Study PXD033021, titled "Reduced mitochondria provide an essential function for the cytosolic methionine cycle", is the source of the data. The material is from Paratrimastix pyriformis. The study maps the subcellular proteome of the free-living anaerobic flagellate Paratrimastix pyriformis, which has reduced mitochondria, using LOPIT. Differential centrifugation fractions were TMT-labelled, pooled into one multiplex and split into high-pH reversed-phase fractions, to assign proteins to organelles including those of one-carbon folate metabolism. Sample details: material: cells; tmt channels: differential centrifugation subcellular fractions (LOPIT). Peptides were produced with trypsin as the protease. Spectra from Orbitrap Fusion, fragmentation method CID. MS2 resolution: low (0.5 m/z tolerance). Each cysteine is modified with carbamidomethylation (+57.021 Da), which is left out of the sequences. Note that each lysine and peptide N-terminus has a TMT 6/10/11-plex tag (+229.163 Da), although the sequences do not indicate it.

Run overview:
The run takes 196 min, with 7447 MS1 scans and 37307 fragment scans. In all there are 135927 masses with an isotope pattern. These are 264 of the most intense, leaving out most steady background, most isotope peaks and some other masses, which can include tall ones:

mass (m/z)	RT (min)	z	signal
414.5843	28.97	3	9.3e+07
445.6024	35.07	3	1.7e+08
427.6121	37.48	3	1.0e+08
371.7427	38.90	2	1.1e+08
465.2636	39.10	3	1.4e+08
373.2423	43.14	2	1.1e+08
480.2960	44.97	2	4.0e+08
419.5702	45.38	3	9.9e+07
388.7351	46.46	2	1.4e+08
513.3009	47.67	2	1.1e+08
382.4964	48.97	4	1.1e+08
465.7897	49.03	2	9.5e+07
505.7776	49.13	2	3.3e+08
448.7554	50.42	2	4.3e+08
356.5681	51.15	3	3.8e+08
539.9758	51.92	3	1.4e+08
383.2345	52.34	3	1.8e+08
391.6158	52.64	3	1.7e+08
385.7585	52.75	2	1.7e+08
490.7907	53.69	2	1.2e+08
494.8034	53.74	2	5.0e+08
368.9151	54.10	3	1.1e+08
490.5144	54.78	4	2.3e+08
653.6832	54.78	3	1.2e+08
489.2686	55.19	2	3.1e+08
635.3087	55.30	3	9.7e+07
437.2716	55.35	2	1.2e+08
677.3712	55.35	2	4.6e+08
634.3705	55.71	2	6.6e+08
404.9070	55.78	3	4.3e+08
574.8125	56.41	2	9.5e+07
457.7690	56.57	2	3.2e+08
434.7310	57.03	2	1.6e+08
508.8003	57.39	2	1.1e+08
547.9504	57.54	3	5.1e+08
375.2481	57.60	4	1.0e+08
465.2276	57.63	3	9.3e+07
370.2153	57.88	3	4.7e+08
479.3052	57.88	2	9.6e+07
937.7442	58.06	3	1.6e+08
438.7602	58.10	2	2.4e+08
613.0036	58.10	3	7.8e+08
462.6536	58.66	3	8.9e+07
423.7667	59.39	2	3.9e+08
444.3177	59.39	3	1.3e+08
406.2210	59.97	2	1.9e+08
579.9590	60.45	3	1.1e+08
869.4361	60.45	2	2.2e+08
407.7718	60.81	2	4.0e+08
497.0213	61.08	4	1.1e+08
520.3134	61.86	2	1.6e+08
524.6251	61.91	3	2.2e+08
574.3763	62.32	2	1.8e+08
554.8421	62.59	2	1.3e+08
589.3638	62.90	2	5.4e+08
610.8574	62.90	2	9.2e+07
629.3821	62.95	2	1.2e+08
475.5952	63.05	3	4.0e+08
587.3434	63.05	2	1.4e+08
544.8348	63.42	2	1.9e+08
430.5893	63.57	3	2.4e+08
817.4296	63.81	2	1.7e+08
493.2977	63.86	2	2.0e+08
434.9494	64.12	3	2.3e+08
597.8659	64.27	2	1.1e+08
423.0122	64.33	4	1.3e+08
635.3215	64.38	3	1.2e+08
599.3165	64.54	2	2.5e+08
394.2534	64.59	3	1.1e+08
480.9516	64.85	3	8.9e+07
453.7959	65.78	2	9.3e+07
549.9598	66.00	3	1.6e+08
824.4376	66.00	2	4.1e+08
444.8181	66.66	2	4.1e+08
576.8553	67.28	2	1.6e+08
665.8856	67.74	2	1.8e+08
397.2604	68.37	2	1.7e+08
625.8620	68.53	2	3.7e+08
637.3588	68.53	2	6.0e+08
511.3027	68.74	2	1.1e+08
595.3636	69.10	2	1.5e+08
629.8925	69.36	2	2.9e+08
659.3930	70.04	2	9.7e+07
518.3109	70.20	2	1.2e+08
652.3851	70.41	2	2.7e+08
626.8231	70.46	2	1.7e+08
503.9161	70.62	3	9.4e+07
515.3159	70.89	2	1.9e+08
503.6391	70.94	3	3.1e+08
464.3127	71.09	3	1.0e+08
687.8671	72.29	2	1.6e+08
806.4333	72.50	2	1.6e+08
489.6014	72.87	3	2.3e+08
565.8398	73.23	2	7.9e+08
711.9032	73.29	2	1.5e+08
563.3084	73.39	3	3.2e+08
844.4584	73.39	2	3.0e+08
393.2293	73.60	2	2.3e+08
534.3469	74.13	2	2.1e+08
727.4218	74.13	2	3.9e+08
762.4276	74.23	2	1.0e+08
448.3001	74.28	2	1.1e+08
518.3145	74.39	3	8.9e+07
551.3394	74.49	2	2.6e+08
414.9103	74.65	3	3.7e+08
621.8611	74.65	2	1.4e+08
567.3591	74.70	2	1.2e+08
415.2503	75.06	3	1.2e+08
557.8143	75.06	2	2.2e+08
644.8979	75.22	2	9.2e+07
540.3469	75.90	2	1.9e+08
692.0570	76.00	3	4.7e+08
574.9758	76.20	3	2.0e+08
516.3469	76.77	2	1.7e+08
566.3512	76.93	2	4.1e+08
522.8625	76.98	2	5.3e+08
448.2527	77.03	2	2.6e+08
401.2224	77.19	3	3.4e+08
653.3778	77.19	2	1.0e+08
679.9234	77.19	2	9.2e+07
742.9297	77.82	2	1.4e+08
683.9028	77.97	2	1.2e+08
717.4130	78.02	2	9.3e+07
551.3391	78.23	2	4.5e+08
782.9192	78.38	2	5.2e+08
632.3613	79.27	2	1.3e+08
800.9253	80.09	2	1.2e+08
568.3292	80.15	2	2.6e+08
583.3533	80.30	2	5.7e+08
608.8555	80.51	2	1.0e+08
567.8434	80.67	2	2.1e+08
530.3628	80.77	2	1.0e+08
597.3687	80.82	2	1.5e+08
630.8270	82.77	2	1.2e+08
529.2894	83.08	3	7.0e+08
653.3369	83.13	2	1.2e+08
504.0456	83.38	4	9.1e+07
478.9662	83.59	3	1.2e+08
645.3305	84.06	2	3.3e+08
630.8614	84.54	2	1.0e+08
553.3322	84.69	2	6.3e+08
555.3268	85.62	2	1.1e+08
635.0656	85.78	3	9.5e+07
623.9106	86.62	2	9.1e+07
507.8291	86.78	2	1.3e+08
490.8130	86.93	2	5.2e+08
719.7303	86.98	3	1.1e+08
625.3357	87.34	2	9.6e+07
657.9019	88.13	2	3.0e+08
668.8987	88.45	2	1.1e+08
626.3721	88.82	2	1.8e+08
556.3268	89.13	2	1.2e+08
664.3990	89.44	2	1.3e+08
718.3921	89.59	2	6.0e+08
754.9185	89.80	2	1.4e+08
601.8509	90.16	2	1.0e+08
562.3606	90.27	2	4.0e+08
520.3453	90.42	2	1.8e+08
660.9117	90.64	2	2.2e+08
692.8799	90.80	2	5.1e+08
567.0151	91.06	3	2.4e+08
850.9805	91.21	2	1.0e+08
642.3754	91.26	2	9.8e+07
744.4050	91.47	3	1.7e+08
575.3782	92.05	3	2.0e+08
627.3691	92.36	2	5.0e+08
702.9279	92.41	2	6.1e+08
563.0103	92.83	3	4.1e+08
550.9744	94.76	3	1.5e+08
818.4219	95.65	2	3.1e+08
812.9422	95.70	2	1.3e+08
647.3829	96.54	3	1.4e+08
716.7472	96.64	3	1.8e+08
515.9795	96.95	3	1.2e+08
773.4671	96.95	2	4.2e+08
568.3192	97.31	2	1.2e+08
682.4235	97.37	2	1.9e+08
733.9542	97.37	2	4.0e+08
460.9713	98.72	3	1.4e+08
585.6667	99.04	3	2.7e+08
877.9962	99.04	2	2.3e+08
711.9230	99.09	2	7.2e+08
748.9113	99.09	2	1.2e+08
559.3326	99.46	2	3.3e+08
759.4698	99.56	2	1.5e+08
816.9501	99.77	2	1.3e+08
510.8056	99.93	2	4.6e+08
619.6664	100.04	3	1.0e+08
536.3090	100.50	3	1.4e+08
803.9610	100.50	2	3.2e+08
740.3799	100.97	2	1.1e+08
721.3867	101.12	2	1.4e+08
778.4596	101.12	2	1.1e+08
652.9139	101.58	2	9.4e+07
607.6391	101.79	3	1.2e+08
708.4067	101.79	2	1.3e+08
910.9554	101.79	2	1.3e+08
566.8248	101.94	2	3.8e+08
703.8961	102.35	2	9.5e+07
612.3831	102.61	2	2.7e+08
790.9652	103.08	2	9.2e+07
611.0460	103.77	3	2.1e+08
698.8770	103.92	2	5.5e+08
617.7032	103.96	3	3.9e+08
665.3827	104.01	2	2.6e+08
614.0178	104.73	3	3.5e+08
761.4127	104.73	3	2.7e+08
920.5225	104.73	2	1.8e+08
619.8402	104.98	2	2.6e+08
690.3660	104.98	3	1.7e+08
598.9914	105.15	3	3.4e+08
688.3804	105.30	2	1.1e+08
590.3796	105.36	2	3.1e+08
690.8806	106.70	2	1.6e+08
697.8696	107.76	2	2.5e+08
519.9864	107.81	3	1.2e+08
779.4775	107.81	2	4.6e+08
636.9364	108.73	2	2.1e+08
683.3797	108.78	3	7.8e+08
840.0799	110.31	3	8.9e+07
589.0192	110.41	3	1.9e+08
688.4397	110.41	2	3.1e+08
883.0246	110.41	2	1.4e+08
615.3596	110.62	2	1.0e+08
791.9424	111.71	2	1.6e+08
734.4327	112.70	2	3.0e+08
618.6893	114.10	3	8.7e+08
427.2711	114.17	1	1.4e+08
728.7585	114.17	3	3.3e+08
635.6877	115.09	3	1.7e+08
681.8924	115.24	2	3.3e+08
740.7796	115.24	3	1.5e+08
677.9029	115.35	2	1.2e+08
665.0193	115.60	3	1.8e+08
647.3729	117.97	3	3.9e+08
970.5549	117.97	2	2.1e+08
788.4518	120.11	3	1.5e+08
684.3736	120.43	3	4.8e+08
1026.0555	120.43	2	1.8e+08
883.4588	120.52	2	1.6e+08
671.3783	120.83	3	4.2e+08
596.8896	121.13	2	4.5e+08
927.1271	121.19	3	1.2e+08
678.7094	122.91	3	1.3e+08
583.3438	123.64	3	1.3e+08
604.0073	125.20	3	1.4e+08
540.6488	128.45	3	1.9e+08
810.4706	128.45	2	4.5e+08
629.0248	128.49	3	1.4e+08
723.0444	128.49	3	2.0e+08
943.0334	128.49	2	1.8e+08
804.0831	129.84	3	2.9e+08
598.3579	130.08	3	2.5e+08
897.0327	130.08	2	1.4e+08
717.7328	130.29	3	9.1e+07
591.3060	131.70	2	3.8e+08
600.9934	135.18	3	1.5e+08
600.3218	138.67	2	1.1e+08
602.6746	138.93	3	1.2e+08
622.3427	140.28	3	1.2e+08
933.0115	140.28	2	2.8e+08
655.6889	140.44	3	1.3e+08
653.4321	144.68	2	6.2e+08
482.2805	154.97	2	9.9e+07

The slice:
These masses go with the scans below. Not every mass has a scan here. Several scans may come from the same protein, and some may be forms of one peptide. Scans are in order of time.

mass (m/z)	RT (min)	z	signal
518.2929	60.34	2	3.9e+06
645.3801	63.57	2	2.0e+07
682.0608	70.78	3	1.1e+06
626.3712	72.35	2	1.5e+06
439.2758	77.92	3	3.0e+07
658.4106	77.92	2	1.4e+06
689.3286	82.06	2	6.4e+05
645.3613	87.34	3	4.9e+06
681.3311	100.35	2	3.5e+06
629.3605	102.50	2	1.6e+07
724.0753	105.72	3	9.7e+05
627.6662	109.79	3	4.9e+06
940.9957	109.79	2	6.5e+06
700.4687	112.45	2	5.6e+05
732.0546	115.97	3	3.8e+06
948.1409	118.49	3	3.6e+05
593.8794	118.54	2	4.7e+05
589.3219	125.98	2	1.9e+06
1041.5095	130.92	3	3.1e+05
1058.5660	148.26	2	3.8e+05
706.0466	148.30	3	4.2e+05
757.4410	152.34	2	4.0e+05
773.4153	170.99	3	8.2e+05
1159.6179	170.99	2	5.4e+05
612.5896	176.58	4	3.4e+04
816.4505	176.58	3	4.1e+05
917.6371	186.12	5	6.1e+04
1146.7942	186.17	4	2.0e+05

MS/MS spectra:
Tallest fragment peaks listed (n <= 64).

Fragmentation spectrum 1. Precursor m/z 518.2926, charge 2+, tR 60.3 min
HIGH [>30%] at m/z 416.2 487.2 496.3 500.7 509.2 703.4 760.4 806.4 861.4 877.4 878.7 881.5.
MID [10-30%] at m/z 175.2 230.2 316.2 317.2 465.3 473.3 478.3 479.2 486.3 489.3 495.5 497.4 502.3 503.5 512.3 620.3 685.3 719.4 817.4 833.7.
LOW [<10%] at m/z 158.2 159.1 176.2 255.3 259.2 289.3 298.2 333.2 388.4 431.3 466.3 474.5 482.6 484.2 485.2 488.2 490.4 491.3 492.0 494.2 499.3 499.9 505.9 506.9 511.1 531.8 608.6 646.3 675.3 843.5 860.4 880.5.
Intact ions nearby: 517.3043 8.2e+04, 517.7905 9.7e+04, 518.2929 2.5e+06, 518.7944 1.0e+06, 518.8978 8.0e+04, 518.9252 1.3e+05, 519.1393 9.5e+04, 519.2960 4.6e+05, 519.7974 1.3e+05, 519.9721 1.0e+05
Labelled peaks: y1 = 175.2; y3 = 333.2; y5 = 620.3; y6 = 719.4; b1 = 317.2; b2 = 416.2; b4 = 703.4; b5 = 760.4; b6 = 861.4; y3-NH3 = 316.2; y4-NH3 = 502.3; b3-H2O = 499.3; b4-H2O = 685.3; b6-H2O = 843.5; a1 = 289.3; a2 = 388.4; a3 = 489.3; prec-H2O^2+ = 509.2
Proposed peptide: SVTWGTR (80%)
From: EGF-like domain-containing protein (PAPYR_5007, A0ABQ8UNW8), if the peptide is right

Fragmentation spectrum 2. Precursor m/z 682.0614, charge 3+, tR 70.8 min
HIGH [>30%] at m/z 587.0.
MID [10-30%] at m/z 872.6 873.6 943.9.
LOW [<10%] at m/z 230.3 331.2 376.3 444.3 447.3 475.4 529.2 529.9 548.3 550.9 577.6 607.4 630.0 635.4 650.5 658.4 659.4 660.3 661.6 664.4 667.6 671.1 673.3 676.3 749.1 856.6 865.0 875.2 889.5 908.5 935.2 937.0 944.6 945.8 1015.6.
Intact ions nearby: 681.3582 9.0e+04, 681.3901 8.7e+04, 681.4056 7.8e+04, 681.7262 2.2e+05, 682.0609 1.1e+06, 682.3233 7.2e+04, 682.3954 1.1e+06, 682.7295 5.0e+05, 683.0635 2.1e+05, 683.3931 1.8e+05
Labelled peaks: y1 = 376.3; y3 = 548.3; y6 = 872.6; y8^2+ = 673.3; b6^2+ = 587.0; b9^2+ = 749.1; y6 M+1 = 873.6
Proposed peptide: SGYYKDPVQTAK (99%)
From: Long chain acyl-CoA synthetase 7 (PAPYR_4319, A0ABQ8UPX8)

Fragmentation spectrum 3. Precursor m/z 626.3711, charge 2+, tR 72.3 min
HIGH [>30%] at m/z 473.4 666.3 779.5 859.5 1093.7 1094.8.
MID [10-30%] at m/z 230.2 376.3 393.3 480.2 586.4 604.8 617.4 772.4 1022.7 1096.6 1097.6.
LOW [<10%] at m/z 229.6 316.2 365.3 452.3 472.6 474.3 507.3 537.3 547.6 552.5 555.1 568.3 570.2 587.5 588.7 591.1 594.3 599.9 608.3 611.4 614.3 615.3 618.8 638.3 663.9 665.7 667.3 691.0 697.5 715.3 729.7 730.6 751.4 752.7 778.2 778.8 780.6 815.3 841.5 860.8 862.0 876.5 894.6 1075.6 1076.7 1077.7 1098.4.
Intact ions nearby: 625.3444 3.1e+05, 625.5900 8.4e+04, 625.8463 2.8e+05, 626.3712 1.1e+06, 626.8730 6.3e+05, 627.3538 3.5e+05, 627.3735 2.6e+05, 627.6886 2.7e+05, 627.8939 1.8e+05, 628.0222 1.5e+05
Labelled peaks: y1 = 376.3; y2 = 473.4; y3 = 586.4; y4 = 715.3; y5 = 772.4; y6 = 859.5; b1 = 393.3; b2 = 480.2; b3 = 537.3; b4 = 666.3; b5 = 779.5; b6 = 876.5; y3-H2O = 568.3; y6-H2O = 841.5; a1 = 365.3; a2 = 452.3; a4 = 638.3; a5 = 751.4; prec-H2O^2+ = 617.4; y2 M+1 = 474.3; y3 M+1 = 587.5; b4 M+1 = 667.3; b5 M+1 = 780.6
Proposed peptide: YSGEIPK (99%)
From: Long chain acyl-CoA synthetase 7 (PAPYR_4319, A0ABQ8UPX8)

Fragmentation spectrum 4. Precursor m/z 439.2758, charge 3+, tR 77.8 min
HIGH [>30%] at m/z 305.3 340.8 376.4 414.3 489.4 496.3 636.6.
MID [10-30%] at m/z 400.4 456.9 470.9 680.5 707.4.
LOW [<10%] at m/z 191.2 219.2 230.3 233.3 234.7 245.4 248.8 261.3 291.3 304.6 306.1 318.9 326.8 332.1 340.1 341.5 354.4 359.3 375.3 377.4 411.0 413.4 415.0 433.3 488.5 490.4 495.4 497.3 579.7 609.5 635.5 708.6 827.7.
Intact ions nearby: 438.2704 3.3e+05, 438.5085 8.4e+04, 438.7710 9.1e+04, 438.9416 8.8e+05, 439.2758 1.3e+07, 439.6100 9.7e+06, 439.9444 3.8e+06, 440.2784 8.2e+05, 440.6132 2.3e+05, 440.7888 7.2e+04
Labelled peaks: y1 = 376.4; y2 = 489.4; y3 = 636.6; y3^2+ = 318.9; y4 = 707.4; y5^2+ = 411.0; b2 = 496.3; b2^2+ = 248.8; b3 = 609.5; b3^2+ = 305.3; b4 = 680.5; b4^2+ = 340.8; b5 = 827.7; b5^2+ = 414.3; b6^2+ = 470.9; y1 M+1 = 377.4; y2 M+1 = 490.4; b2 M+1 = 497.3; y4 M+1 = 708.6
Proposed peptide: EHLAFIK (99%)
From: Long chain acyl-CoA synthetase 7 (PAPYR_4319, A0ABQ8UPX8)

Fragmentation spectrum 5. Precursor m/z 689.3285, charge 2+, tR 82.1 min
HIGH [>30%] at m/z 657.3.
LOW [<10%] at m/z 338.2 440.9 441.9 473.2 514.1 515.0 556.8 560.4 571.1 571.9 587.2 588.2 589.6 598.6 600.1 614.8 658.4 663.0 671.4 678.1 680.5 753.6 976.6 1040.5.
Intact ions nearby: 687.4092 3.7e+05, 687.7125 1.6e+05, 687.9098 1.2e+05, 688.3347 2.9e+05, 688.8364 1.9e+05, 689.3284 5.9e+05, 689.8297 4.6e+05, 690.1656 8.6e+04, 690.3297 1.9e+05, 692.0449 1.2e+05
Labelled peaks: y2 = 338.2; b6 = 1040.5; prec-H2O^2+ = 680.5
Proposed peptide: M[Oxidation]CNFLEYR (60%)
From: AP complex subunit sigma (PAPYR_9224, A0ABQ9YMP2), if the peptide is right

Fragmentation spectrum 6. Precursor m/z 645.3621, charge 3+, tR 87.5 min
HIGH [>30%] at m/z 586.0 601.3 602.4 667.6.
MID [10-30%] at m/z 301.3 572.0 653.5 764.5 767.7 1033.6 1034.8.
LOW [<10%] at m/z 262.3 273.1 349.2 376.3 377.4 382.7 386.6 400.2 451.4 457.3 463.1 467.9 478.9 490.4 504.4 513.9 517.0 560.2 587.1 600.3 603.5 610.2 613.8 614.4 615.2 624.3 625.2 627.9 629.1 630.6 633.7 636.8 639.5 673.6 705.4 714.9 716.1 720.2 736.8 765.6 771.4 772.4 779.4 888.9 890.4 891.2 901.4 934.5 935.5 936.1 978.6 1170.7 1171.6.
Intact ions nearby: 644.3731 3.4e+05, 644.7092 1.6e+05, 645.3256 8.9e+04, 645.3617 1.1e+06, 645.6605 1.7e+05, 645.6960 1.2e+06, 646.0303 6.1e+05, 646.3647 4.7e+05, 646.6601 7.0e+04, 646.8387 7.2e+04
Labelled peaks: y1 = 376.3; y2 = 504.4; y3 = 601.3; y4 = 764.5; y4^2+ = 382.7; y5 = 901.4; y5^2+ = 451.4; b2 = 457.3; b5 = 934.5; b5^2+ = 467.9; b6 = 1033.6; b7 = 1170.7; b7^2+ = 586.0; b8^2+ = 667.6; a1 or y3^2+ = 301.3; y3 M+1 = 602.4; y4 M+1 = 765.6; b5 M+1 = 935.5
Proposed peptide: VQQWYVHYPQK (99%)
From: AP complex subunit sigma (PAPYR_9224, A0ABQ9YMP2)

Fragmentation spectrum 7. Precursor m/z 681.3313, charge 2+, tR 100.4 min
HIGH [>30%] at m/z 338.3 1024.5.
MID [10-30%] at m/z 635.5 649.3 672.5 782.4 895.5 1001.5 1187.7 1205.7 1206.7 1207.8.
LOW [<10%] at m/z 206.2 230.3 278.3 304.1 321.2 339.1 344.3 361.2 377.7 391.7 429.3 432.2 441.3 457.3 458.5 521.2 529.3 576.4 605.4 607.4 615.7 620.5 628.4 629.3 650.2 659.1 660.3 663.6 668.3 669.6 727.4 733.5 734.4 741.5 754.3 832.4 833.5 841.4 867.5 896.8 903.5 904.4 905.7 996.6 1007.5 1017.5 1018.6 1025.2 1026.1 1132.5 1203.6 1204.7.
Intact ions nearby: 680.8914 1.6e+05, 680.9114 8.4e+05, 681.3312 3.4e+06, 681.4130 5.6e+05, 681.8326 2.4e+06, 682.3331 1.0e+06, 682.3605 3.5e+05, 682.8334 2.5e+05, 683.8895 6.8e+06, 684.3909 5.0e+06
Labelled peaks: y2 = 338.3; y5 = 727.4; y6 = 841.4; y7 = 1001.5; b1 = 361.2; b2 = 521.2; b3 = 635.5; b4 = 782.4; b5 = 895.5; b6 = 1024.5; b7 = 1187.7; y2-NH3 = 321.2; b6-NH3 = 1007.5; a3 = 607.4; a5 = 867.5; prec-H2O^2+ = 672.5
Proposed peptide: MCNFLEYR (99%)
From: AP complex subunit sigma (PAPYR_9224, A0ABQ9YMP2)

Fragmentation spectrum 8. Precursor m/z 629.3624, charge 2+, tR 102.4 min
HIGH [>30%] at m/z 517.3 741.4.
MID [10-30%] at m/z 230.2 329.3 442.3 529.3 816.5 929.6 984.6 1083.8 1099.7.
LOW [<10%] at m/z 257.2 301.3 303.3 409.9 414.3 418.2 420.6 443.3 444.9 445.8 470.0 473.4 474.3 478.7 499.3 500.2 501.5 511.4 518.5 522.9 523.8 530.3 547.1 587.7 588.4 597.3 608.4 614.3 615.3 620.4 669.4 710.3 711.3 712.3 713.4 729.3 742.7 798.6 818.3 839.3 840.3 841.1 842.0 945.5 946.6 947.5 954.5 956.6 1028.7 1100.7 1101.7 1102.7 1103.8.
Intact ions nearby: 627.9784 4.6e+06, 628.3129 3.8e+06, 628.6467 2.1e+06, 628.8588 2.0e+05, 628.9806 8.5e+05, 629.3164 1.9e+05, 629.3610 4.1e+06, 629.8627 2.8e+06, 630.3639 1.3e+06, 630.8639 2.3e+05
Labelled peaks: y4 = 517.3; y6 = 729.3; y7 = 816.5; y8 = 929.6; b1 = 329.3; b2 = 442.3; b3 = 529.3; b5 = 741.4; b6 = 798.6; b7 = 984.6; b8 = 1083.8; y2-NH3 = 257.2; y4-NH3 = 500.2; y5-H2O = 614.3; y6-H2O = 711.3; a1 = 301.3; a7 = 956.6; prec-H2O^2+ = 620.4; y4 M+1 = 518.5; b3 M+1 = 530.3
Proposed peptide: VLSPDGWVR (99%)
From: Long chain acyl-CoA synthetase 7 (PAPYR_4319, A0ABQ8UPX8)

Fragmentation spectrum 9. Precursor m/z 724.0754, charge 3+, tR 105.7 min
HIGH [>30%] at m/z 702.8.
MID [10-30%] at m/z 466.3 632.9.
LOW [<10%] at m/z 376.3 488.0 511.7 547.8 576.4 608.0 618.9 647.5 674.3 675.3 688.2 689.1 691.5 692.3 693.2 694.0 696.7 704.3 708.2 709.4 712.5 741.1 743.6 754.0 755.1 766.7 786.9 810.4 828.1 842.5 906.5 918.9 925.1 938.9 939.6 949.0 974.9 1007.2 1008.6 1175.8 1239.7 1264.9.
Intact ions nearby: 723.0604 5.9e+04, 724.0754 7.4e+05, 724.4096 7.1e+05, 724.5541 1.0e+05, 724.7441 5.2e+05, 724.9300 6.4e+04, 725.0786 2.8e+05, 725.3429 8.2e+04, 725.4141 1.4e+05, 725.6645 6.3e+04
Labelled peaks: y7 = 906.5; y10 = 1239.7; b2 = 688.2; b4^2+ = 466.3; b5^2+ = 547.8; b6^2+ = 576.4; b7^2+ = 632.9
Proposed peptide: KTQDYGLPFM[Oxidation]QLVR (99%)
From: MFS transporter (PAPYR_7197, A0ABQ8UI42)

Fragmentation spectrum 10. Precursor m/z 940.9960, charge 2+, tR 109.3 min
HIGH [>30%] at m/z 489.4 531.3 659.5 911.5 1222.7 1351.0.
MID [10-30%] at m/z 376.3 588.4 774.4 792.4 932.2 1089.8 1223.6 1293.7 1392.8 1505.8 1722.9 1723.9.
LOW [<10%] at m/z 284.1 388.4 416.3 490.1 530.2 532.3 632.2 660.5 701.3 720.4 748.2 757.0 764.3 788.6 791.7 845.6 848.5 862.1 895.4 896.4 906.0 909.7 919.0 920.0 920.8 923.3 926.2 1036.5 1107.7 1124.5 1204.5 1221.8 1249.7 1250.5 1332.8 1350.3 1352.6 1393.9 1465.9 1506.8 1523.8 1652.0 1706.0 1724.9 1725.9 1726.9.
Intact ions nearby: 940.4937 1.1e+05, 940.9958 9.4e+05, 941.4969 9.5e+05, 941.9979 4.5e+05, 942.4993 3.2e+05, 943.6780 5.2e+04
Labelled peaks: y1 = 376.3; y2 = 489.4; y3 = 588.4; y4 = 659.5; y6 = 845.6; y8 = 1089.8; y9 = 1249.7; y10 = 1351.0; y11 = 1465.9; b2 = 416.3; b3 = 531.3; b4 = 632.2; b5 = 792.4; b7 = 1036.5; b8 = 1107.7; b9 = 1222.7; b10 = 1293.7; b11 = 1392.8; b12 = 1505.8; y10-H2O = 1332.8; b9-H2O = 1204.5; a2 = 388.4; a5 = 764.3; a6 = 911.5; b5-H2O or y5 = 774.4; prec-H2O^2+ = 932.2; b3 M+1 = 532.3; y4 M+1 = 660.5; b9 M+1 = 1223.6; y9 M+1 = 1250.5; b11 M+1 = 1393.9; b12 M+1 = 1506.8
Proposed peptide: GEDTCFPADAVLK (99%)
From: Long chain acyl-CoA synthetase 7 (PAPYR_4319, A0ABQ8UPX8)

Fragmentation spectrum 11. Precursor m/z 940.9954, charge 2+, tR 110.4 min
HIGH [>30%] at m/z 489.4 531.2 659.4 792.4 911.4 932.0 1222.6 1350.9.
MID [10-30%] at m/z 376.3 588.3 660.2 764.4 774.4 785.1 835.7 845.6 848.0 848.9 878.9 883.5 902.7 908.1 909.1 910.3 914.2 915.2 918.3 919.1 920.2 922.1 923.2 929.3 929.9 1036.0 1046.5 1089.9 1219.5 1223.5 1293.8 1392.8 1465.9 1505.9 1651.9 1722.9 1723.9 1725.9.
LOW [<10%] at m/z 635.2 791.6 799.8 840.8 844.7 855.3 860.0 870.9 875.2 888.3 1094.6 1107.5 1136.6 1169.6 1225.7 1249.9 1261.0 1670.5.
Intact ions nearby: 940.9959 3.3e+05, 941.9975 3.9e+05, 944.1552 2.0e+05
The same precursor as scan 10. The peaks in common include that scan's y2, y3, y4, y6, y8, y9, y10 and y11.
Labelled peaks: y1 = 376.3; y2 = 489.4; y3 = 588.3; y4 = 659.4; y6 = 845.6; y8 = 1089.9; y9 = 1249.9; y10 = 1350.9; y11 = 1465.9; b3 = 531.2; b5 = 792.4; b8 = 1107.5; b9 = 1222.6; b10 = 1293.8; b11 = 1392.8; b12 = 1505.9; a5 = 764.4; b5-H2O or y5 = 774.4; prec-H2O^2+ = 932.0; b9 M+1 = 1223.5
Proposed peptide: GEDTCFPADAVLK (99%)
From: Long chain acyl-CoA synthetase 7 (PAPYR_4319, A0ABQ8UPX8)

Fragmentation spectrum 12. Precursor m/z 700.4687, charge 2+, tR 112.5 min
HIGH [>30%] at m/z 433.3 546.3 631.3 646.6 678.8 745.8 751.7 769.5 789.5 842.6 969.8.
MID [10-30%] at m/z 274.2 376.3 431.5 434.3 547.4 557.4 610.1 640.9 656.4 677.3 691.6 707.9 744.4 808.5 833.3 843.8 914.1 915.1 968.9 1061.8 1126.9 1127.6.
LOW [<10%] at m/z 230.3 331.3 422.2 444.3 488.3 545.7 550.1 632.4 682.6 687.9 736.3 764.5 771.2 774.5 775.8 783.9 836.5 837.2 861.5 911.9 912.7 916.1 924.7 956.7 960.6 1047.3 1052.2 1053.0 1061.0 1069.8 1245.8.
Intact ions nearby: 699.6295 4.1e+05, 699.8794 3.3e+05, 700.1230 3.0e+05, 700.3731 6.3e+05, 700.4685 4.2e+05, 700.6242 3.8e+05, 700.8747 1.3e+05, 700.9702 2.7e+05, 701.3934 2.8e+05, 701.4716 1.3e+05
Labelled peaks: y1 = 376.3; y4 = 631.3; y5 = 744.4; y6^2+ = 422.2; y7 = 956.7; y8 = 1069.8; b1 = 331.3; b2 = 444.3; b3 = 557.4; b4 = 656.4; b5 = 769.5; prec-H2O^2+ = 691.6; y4 M+1 = 632.4
Proposed peptide: TLLVLPASK (99%)
From: F-box domain-containing protein (PAPYR_7012, A0ABQ8UJS4)

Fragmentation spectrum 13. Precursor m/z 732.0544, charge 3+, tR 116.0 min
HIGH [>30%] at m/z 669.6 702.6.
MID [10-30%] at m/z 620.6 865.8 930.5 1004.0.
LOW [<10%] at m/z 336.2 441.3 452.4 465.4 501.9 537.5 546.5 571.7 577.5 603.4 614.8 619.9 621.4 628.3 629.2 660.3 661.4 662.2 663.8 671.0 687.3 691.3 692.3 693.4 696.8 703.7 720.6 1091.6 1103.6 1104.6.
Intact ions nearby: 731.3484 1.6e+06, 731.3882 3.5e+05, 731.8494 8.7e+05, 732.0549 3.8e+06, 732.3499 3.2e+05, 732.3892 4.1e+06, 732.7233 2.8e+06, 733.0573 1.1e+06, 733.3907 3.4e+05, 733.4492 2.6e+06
Labelled peaks: y8^2+ = 546.5; b8 = 1103.6; b12^2+ = 865.8; b10-H2O^2+ = 620.6; b8 M+1 = 1104.6
Proposed peptide: TVVVMDDNPGDKEFVA (80%)
From: Long chain acyl-CoA synthetase 7 (PAPYR_4319, A0ABQ8UPX8), if the peptide is right

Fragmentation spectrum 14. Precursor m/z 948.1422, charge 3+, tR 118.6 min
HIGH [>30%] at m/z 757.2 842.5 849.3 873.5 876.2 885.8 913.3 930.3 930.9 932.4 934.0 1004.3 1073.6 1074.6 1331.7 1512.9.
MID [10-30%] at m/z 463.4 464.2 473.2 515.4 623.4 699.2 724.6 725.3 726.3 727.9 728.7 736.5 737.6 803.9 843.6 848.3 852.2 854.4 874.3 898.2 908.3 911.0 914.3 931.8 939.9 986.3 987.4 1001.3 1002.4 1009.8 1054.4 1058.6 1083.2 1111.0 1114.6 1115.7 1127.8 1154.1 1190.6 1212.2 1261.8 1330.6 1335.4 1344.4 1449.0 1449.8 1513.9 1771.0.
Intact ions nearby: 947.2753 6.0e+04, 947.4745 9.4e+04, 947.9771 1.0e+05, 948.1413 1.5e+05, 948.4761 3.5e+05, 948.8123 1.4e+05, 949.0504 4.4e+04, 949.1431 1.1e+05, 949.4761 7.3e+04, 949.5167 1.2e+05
Labelled peaks: y5 = 623.4; y6 = 736.5; y7 = 873.5; y8 = 986.3; y9 = 1114.6; y13 = 1512.9; y13^2+ = 757.2; y15^2+ = 885.8; y17^2+ = 1001.3; y18^2+ = 1058.6; b3 = 515.4; b6 = 842.5; b8 = 1073.6; b10 = 1330.6; b17^2+ = 1054.4; b18^2+ = 1111.0; b6 M+1 = 843.6; y8 M+1 = 987.4; b8 M+1 = 1074.6; y9 M+1 = 1115.7; y13 M+1 = 1513.9
Proposed peptide: LTAPDDACPCPTSIQLHLATEFR (99%)
From: Nucleolar protein NOP52/RRP1 (PAPYR_3521, A0ABQ8UQA2)

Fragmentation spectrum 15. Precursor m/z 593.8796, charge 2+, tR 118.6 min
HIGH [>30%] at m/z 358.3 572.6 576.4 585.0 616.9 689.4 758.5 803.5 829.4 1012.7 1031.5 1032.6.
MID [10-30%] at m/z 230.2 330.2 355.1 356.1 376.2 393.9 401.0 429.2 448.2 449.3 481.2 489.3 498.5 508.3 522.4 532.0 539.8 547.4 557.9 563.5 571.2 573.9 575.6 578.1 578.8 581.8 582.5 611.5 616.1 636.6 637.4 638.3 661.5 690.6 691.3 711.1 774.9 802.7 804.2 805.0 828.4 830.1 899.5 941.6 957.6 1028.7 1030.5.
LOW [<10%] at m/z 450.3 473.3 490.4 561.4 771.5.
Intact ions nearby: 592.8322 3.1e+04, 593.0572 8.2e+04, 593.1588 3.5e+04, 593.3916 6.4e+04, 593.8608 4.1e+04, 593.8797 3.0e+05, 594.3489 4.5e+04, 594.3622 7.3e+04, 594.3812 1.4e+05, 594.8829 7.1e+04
Labelled peaks: y4 = 498.5; y5 = 611.5; y6 = 758.5; y7 = 829.4; b1 = 358.3; b2 = 429.2; b3 = 576.4; b4 = 689.4; b6 = 899.5; b7 = 1012.7; a1 = 330.2; prec-H2O^2+ = 585.0; b4 M+1 = 690.6
Proposed peptide: QAFLPLLR (99%)
From: Guanine nucleotide-binding protein subunit beta-like protein (PAPYR_10932, A0ABQ8U4W1)

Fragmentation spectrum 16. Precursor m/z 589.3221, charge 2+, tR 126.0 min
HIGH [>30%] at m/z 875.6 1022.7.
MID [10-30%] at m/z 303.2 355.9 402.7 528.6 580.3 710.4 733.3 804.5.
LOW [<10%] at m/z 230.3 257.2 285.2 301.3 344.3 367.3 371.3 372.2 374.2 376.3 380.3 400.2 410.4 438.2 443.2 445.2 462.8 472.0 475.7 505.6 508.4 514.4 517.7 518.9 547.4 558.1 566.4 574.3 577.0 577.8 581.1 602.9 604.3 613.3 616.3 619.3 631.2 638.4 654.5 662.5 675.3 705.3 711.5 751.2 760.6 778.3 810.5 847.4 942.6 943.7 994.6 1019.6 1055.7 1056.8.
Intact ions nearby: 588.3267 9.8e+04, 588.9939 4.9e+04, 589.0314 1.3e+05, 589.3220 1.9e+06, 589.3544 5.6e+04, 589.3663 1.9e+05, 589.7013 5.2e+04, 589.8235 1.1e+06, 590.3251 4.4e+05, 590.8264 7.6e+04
Labelled peaks: y2 = 303.2; y3 = 374.2; y4 = 445.2; y5 = 631.2; y6 = 778.3; b2 = 400.2; b3 = 547.4; b4 = 733.3; b5 = 804.5; b6 = 875.6; b7 = 1022.7; y2-H2O = 285.2; a7 = 994.6; prec-H2O^2+ = 580.3
Proposed peptide: AVFWAAFH (99%)
From: Long chain acyl-CoA synthetase 7 (PAPYR_4319, A0ABQ8UPX8)

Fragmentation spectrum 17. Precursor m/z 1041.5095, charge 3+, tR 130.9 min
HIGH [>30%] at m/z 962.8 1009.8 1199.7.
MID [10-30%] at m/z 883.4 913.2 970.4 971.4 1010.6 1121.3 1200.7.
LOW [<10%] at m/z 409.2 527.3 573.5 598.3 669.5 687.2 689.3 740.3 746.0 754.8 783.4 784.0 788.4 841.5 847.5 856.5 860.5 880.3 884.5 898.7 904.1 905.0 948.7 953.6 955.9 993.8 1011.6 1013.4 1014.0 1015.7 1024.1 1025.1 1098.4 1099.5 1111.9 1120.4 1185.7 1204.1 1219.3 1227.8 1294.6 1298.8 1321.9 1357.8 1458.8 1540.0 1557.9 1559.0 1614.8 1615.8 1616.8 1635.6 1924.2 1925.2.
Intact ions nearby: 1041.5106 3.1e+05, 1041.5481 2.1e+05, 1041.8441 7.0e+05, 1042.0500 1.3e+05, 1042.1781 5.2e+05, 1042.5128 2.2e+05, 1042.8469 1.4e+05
Labelled peaks: y3 = 409.2; y5 = 687.2; y7 = 883.4; y8 = 970.4; y9 = 1098.4; y10 = 1199.7; y13^2+ = 754.8; y14^2+ = 783.4; y23^2+ = 1227.8; b3 = 527.3; b4 = 598.3; b5 = 669.5; b6 = 740.3; b7 = 841.5; b8 = 898.7; b11 = 1185.7; b14 = 1557.9; b15 = 1614.8; b16^2+ = 856.5; b17^2+ = 913.2; b18^2+ = 962.8; b25^2+ = 1357.8; b17-H2O^2+ = 904.1; b9 or b19^2+ = 1013.4; y11 or y25^2+ = 1298.8; y7 M+1 = 884.5; y8 M+1 = 971.4; y10 M+1 = 1200.7; b14 M+1 = 1559.0; b15 M+1 = 1615.8
Proposed peptide: SPLAAATGN[Deamidated]GDEDQGPLVTQSPVDYSFR (95%)
From: EGF-like domain-containing protein (PAPYR_5007, A0ABQ8UNW8)

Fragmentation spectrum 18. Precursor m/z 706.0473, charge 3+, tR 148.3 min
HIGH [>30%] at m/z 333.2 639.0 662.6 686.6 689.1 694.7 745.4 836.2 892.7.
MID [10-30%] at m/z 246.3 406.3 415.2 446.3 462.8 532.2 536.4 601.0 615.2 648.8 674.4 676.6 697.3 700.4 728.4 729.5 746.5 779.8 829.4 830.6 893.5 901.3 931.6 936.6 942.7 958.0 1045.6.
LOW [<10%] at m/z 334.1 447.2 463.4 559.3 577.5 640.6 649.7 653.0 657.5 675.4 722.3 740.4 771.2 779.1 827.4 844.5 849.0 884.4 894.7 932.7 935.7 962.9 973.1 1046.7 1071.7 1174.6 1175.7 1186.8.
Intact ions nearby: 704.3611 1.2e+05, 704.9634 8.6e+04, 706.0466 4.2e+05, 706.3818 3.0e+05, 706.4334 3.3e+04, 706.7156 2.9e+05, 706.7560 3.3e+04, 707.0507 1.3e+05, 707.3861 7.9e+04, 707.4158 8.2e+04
Labelled peaks: y2 = 246.3; y3 = 333.2; y4 = 446.3; y5 = 559.3; y6 = 674.4; y7 = 745.4; y8 = 931.6; y9 = 1045.6; y10 = 1174.6; y12^2+ = 694.7; b4 = 532.2; b6 = 728.4; b7 = 829.4; b8 = 942.7; b9 = 1071.7; b9^2+ = 536.4; b11^2+ = 686.6; b12^2+ = 722.3; b13^2+ = 779.8; b14^2+ = 836.2; b15^2+ = 892.7; y6-NH3 = 657.5; y4 M+1 = 447.2; y6 M+1 = 675.4; b6 M+1 = 729.5; y7 M+1 = 746.5; y8 M+1 = 932.7; y9 M+1 = 1046.7
Proposed peptide: SGSAPVTLENWADLLSAR (99%)
From: Nucleolar protein NOP52/RRP1 (PAPYR_3521, A0ABQ8UQA2)

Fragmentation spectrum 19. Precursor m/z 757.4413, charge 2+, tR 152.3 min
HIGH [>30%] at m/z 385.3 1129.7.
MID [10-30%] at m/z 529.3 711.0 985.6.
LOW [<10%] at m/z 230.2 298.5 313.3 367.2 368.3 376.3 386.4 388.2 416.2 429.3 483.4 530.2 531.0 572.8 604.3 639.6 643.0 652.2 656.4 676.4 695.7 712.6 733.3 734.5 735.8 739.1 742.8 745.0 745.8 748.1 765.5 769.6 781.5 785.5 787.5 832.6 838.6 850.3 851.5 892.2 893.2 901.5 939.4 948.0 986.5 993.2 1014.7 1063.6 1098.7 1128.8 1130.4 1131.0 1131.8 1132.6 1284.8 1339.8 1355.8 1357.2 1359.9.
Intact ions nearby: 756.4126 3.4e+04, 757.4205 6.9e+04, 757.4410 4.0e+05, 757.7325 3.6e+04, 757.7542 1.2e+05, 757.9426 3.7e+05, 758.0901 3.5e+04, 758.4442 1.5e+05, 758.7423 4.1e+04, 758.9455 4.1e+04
Labelled peaks: y3 = 385.3; y7 = 781.5; y8 = 838.6; y9 = 985.6; y10 = 1098.7; b1 = 416.2; b2 = 529.3; b3 = 676.4; b4 = 733.3; b6 = 901.5; b7 = 1014.7; b8 = 1129.7; b10 = 1339.8; y3-NH3 = 368.3; a1 = 388.2; y3 M+1 = 386.4; b2 M+1 = 530.2; b4 M+1 = 734.5; y9 M+1 = 986.5
Proposed peptide: WLFGPALDPLR (98%)
From: Uncharacterized protein (PAPYR_4938, A0ABQ8ULL4)

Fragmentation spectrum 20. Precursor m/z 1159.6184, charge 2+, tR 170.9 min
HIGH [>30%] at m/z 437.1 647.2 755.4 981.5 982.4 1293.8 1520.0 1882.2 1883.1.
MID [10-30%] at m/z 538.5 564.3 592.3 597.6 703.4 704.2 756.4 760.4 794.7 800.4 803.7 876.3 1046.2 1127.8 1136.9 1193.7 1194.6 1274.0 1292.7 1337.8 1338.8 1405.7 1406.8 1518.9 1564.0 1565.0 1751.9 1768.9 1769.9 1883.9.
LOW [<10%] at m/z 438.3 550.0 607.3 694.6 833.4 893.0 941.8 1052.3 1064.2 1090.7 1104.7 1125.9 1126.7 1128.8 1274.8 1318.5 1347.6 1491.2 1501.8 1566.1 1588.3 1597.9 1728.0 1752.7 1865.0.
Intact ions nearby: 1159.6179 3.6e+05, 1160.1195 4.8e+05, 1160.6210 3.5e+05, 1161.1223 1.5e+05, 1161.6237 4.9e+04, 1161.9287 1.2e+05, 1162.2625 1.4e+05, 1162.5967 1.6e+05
Labelled peaks: y4 = 437.1; y7 = 800.4; y10 = 1125.9; y12 = 1337.8; y14 = 1564.0; b3 = 592.3; b4 = 755.4; b6 = 981.5; b8 = 1193.7; b9 = 1292.7; b10 = 1405.7; b11 = 1518.9; b13 = 1768.9; b14 = 1882.2; b11-NH3 = 1501.8; b13-NH3 = 1751.9; b14-NH3 = 1865.0; a3 = 564.3; b4 M+1 = 756.4; y10 M+1 = 1126.7; y12 M+1 = 1338.8; b10 M+1 = 1406.8; b13-NH3 M+1 = 1752.7
Proposed peptide: QSFYPEPDVLISYLPLAH (99%)
From: Long chain acyl-CoA synthetase 7 (PAPYR_4319, A0ABQ8UPX8)

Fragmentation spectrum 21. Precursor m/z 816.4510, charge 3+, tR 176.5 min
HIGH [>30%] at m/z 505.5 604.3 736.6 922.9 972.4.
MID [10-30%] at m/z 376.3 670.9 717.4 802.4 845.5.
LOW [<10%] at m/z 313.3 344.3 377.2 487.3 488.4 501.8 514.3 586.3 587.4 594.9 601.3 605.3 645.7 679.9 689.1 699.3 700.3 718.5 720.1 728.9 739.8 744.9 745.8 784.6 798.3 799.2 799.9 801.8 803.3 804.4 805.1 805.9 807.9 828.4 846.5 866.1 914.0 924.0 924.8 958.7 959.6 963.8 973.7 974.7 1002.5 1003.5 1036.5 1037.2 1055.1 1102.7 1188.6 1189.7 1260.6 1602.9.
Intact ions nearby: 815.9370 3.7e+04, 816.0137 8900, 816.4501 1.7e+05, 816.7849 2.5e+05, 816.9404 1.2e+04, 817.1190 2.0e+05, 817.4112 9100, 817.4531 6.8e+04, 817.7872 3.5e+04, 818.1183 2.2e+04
Labelled peaks: y1 = 376.3; y2 = 505.5; y3 = 604.3; y4 = 717.4; y5 = 845.5; y6 = 958.7; b1 = 344.3; b7 = 1002.5; b8 = 1188.6; b8^2+ = 594.9; b9^2+ = 645.7; b12 = 1602.9; b12^2+ = 801.8; b13^2+ = 866.1; b14^2+ = 922.9; b15^2+ = 972.4; b16^2+ = 1036.5; y2-H2O = 487.3; y5-NH3 = 828.4; b10-H2O^2+ = 679.9; b11-H2O^2+ = 736.6; y1 M+1 = 377.2; y2-H2O M+1 = 488.4; y3 M+1 = 605.3; y4 M+1 = 718.5; y5 M+1 = 846.5; y6 M+1 = 959.6; b7 M+1 = 1003.5; b8 M+1 = 1189.7
Proposed peptide: NPNDFNAWTSLIQLVEK (99%)
From: Pre-mRNA-processing factor 39 (PAPYR_996, A0ABQ8UTB1)

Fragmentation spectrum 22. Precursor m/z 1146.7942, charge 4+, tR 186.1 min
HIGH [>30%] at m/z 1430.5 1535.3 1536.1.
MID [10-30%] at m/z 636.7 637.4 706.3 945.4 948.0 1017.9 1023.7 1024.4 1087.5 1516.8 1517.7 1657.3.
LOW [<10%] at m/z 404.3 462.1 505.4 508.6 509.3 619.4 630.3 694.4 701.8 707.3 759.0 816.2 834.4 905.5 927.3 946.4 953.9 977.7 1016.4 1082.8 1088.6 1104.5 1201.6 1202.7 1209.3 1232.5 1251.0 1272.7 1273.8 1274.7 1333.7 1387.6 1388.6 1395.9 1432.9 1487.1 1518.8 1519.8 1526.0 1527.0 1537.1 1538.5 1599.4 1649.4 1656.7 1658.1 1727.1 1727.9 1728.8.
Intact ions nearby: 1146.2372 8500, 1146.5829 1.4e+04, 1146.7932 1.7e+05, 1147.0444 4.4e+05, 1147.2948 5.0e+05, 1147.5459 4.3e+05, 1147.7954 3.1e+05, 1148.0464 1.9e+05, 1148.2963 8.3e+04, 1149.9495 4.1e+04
Labelled peaks: y6 = 706.3; y7 = 834.4; y8 = 905.5; y10 = 1104.5; y11 = 1232.5; y28^2+ = 1599.4; y29^2+ = 1656.7; b2 = 462.1; b4 = 630.3; b7 = 945.4; b8 = 1016.4; b9 = 1087.5; b10 = 1201.6; b11 = 1272.7; b11^2+ = 636.7; b12 = 1387.6; b13^2+ = 759.0; b7-H2O = 927.3; y6 M+1 = 707.3; b7 M+1 = 946.4; b9 M+1 = 1088.6; b11 M+1 = 1273.8; b12 M+1 = 1388.6
Proposed peptide: MTPAGEEAANADEPLPFDCDYEALAAILFQQAAQSNTTQR (90%)
From: Nucleolar protein NOP52/RRP1 (PAPYR_3521, A0ABQ8UQA2)

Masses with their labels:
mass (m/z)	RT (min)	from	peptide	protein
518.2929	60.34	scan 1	SVTWGTR (uncertain)	EGF-like domain-containing protein (A0ABQ8UNW8), if the peptide is right
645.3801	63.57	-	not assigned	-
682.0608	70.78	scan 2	SGYYKDPVQTAK	Long chain acyl-CoA synthetase 7 (A0ABQ8UPX8)
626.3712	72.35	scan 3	YSGEIPK	Long chain acyl-CoA synthetase 7 (A0ABQ8UPX8)
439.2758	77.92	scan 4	EHLAFIK	Long chain acyl-CoA synthetase 7 (A0ABQ8UPX8)
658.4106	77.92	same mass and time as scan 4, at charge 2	EHLAFIK	Long chain acyl-CoA synthetase 7 (A0ABQ8UPX8)
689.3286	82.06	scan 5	M[Oxidation]CNFLEYR (uncertain)	AP complex subunit sigma (A0ABQ9YMP2), if the peptide is right
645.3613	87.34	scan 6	VQQWYVHYPQK	AP complex subunit sigma (A0ABQ9YMP2)
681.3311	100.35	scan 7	MCNFLEYR	AP complex subunit sigma (A0ABQ9YMP2)
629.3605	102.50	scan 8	VLSPDGWVR	Long chain acyl-CoA synthetase 7 (A0ABQ8UPX8)
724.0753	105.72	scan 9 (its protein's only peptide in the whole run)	KTQDYGLPFM[Oxidation]QLVR	MFS transporter (A0ABQ8UI42) (rests on one peptide)
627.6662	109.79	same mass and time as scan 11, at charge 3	GEDTCFPADAVLK	Long chain acyl-CoA synthetase 7 (A0ABQ8UPX8)
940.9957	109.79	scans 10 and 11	GEDTCFPADAVLK	Long chain acyl-CoA synthetase 7 (A0ABQ8UPX8)
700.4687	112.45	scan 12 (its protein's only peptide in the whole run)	TLLVLPASK	F-box domain-containing protein (A0ABQ8UJS4) (rests on one peptide)
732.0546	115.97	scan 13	TVVVMDDNPGDKEFVA (uncertain)	Long chain acyl-CoA synthetase 7 (A0ABQ8UPX8), if the peptide is right
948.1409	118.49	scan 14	LTAPDDACPCPTSIQLHLATEFR	Nucleolar protein NOP52/RRP1 (A0ABQ8UQA2)
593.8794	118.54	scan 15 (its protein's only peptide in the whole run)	QAFLPLLR	Guanine nucleotide-binding protein subunit beta-like protein (A0ABQ8U4W1) (rests on one peptide)
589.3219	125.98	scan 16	AVFWAAFH	Long chain acyl-CoA synthetase 7 (A0ABQ8UPX8)
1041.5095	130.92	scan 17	SPLAAATGN[Deamidated]GDEDQGPLVTQSPVDYSFR	EGF-like domain-containing protein (A0ABQ8UNW8)
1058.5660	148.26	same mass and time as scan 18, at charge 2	SGSAPVTLENWADLLSAR	Nucleolar protein NOP52/RRP1 (A0ABQ8UQA2)
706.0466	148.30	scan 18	SGSAPVTLENWADLLSAR	Nucleolar protein NOP52/RRP1 (A0ABQ8UQA2)
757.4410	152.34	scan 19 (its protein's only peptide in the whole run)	WLFGPALDPLR	Uncharacterized protein (A0ABQ8ULL4) (rests on one peptide)
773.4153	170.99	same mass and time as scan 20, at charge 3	QSFYPEPDVLISYLPLAH	Long chain acyl-CoA synthetase 7 (A0ABQ8UPX8)
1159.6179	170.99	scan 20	QSFYPEPDVLISYLPLAH	Long chain acyl-CoA synthetase 7 (A0ABQ8UPX8)
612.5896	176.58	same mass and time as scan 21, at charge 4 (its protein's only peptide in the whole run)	NPNDFNAWTSLIQLVEK	Pre-mRNA-processing factor 39 (A0ABQ8UTB1) (rests on one peptide)
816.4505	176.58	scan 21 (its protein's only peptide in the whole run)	NPNDFNAWTSLIQLVEK	Pre-mRNA-processing factor 39 (A0ABQ8UTB1) (rests on one peptide)
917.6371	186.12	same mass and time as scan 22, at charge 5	MTPAGEEAANADEPLPFDCDYEALAAILFQQAAQSNTTQR	Nucleolar protein NOP52/RRP1 (A0ABQ8UQA2)
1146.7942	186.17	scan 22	MTPAGEEAANADEPLPFDCDYEALAAILFQQAAQSNTTQR	Nucleolar protein NOP52/RRP1 (A0ABQ8UQA2)

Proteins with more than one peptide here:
- Scans 2, 3, 4, 8, 10, 11, 16 and 20: 7 peptides of Long chain acyl-CoA synthetase 7 (PAPYR_4319, A0ABQ8UPX8). These scans cover residues 196-202, 342-359, 379-385, 425-432, 441-453 and 554-574 of its 619 residues. Scan 13 may belong here too.
- Scans 6 and 7: 2 peptides of AP complex subunit sigma (PAPYR_9224, A0ABQ9YMP2). These scans cover residues 17-27 and 47-54 of its 154 residues. Scan 5 may belong here too.
- Scans 14, 18 and 22: 3 peptides of Nucleolar protein NOP52/RRP1 (PAPYR_3521, A0ABQ8UQA2). These scans cover residues 154-176, 230-247 and 252-291 of its 470 residues.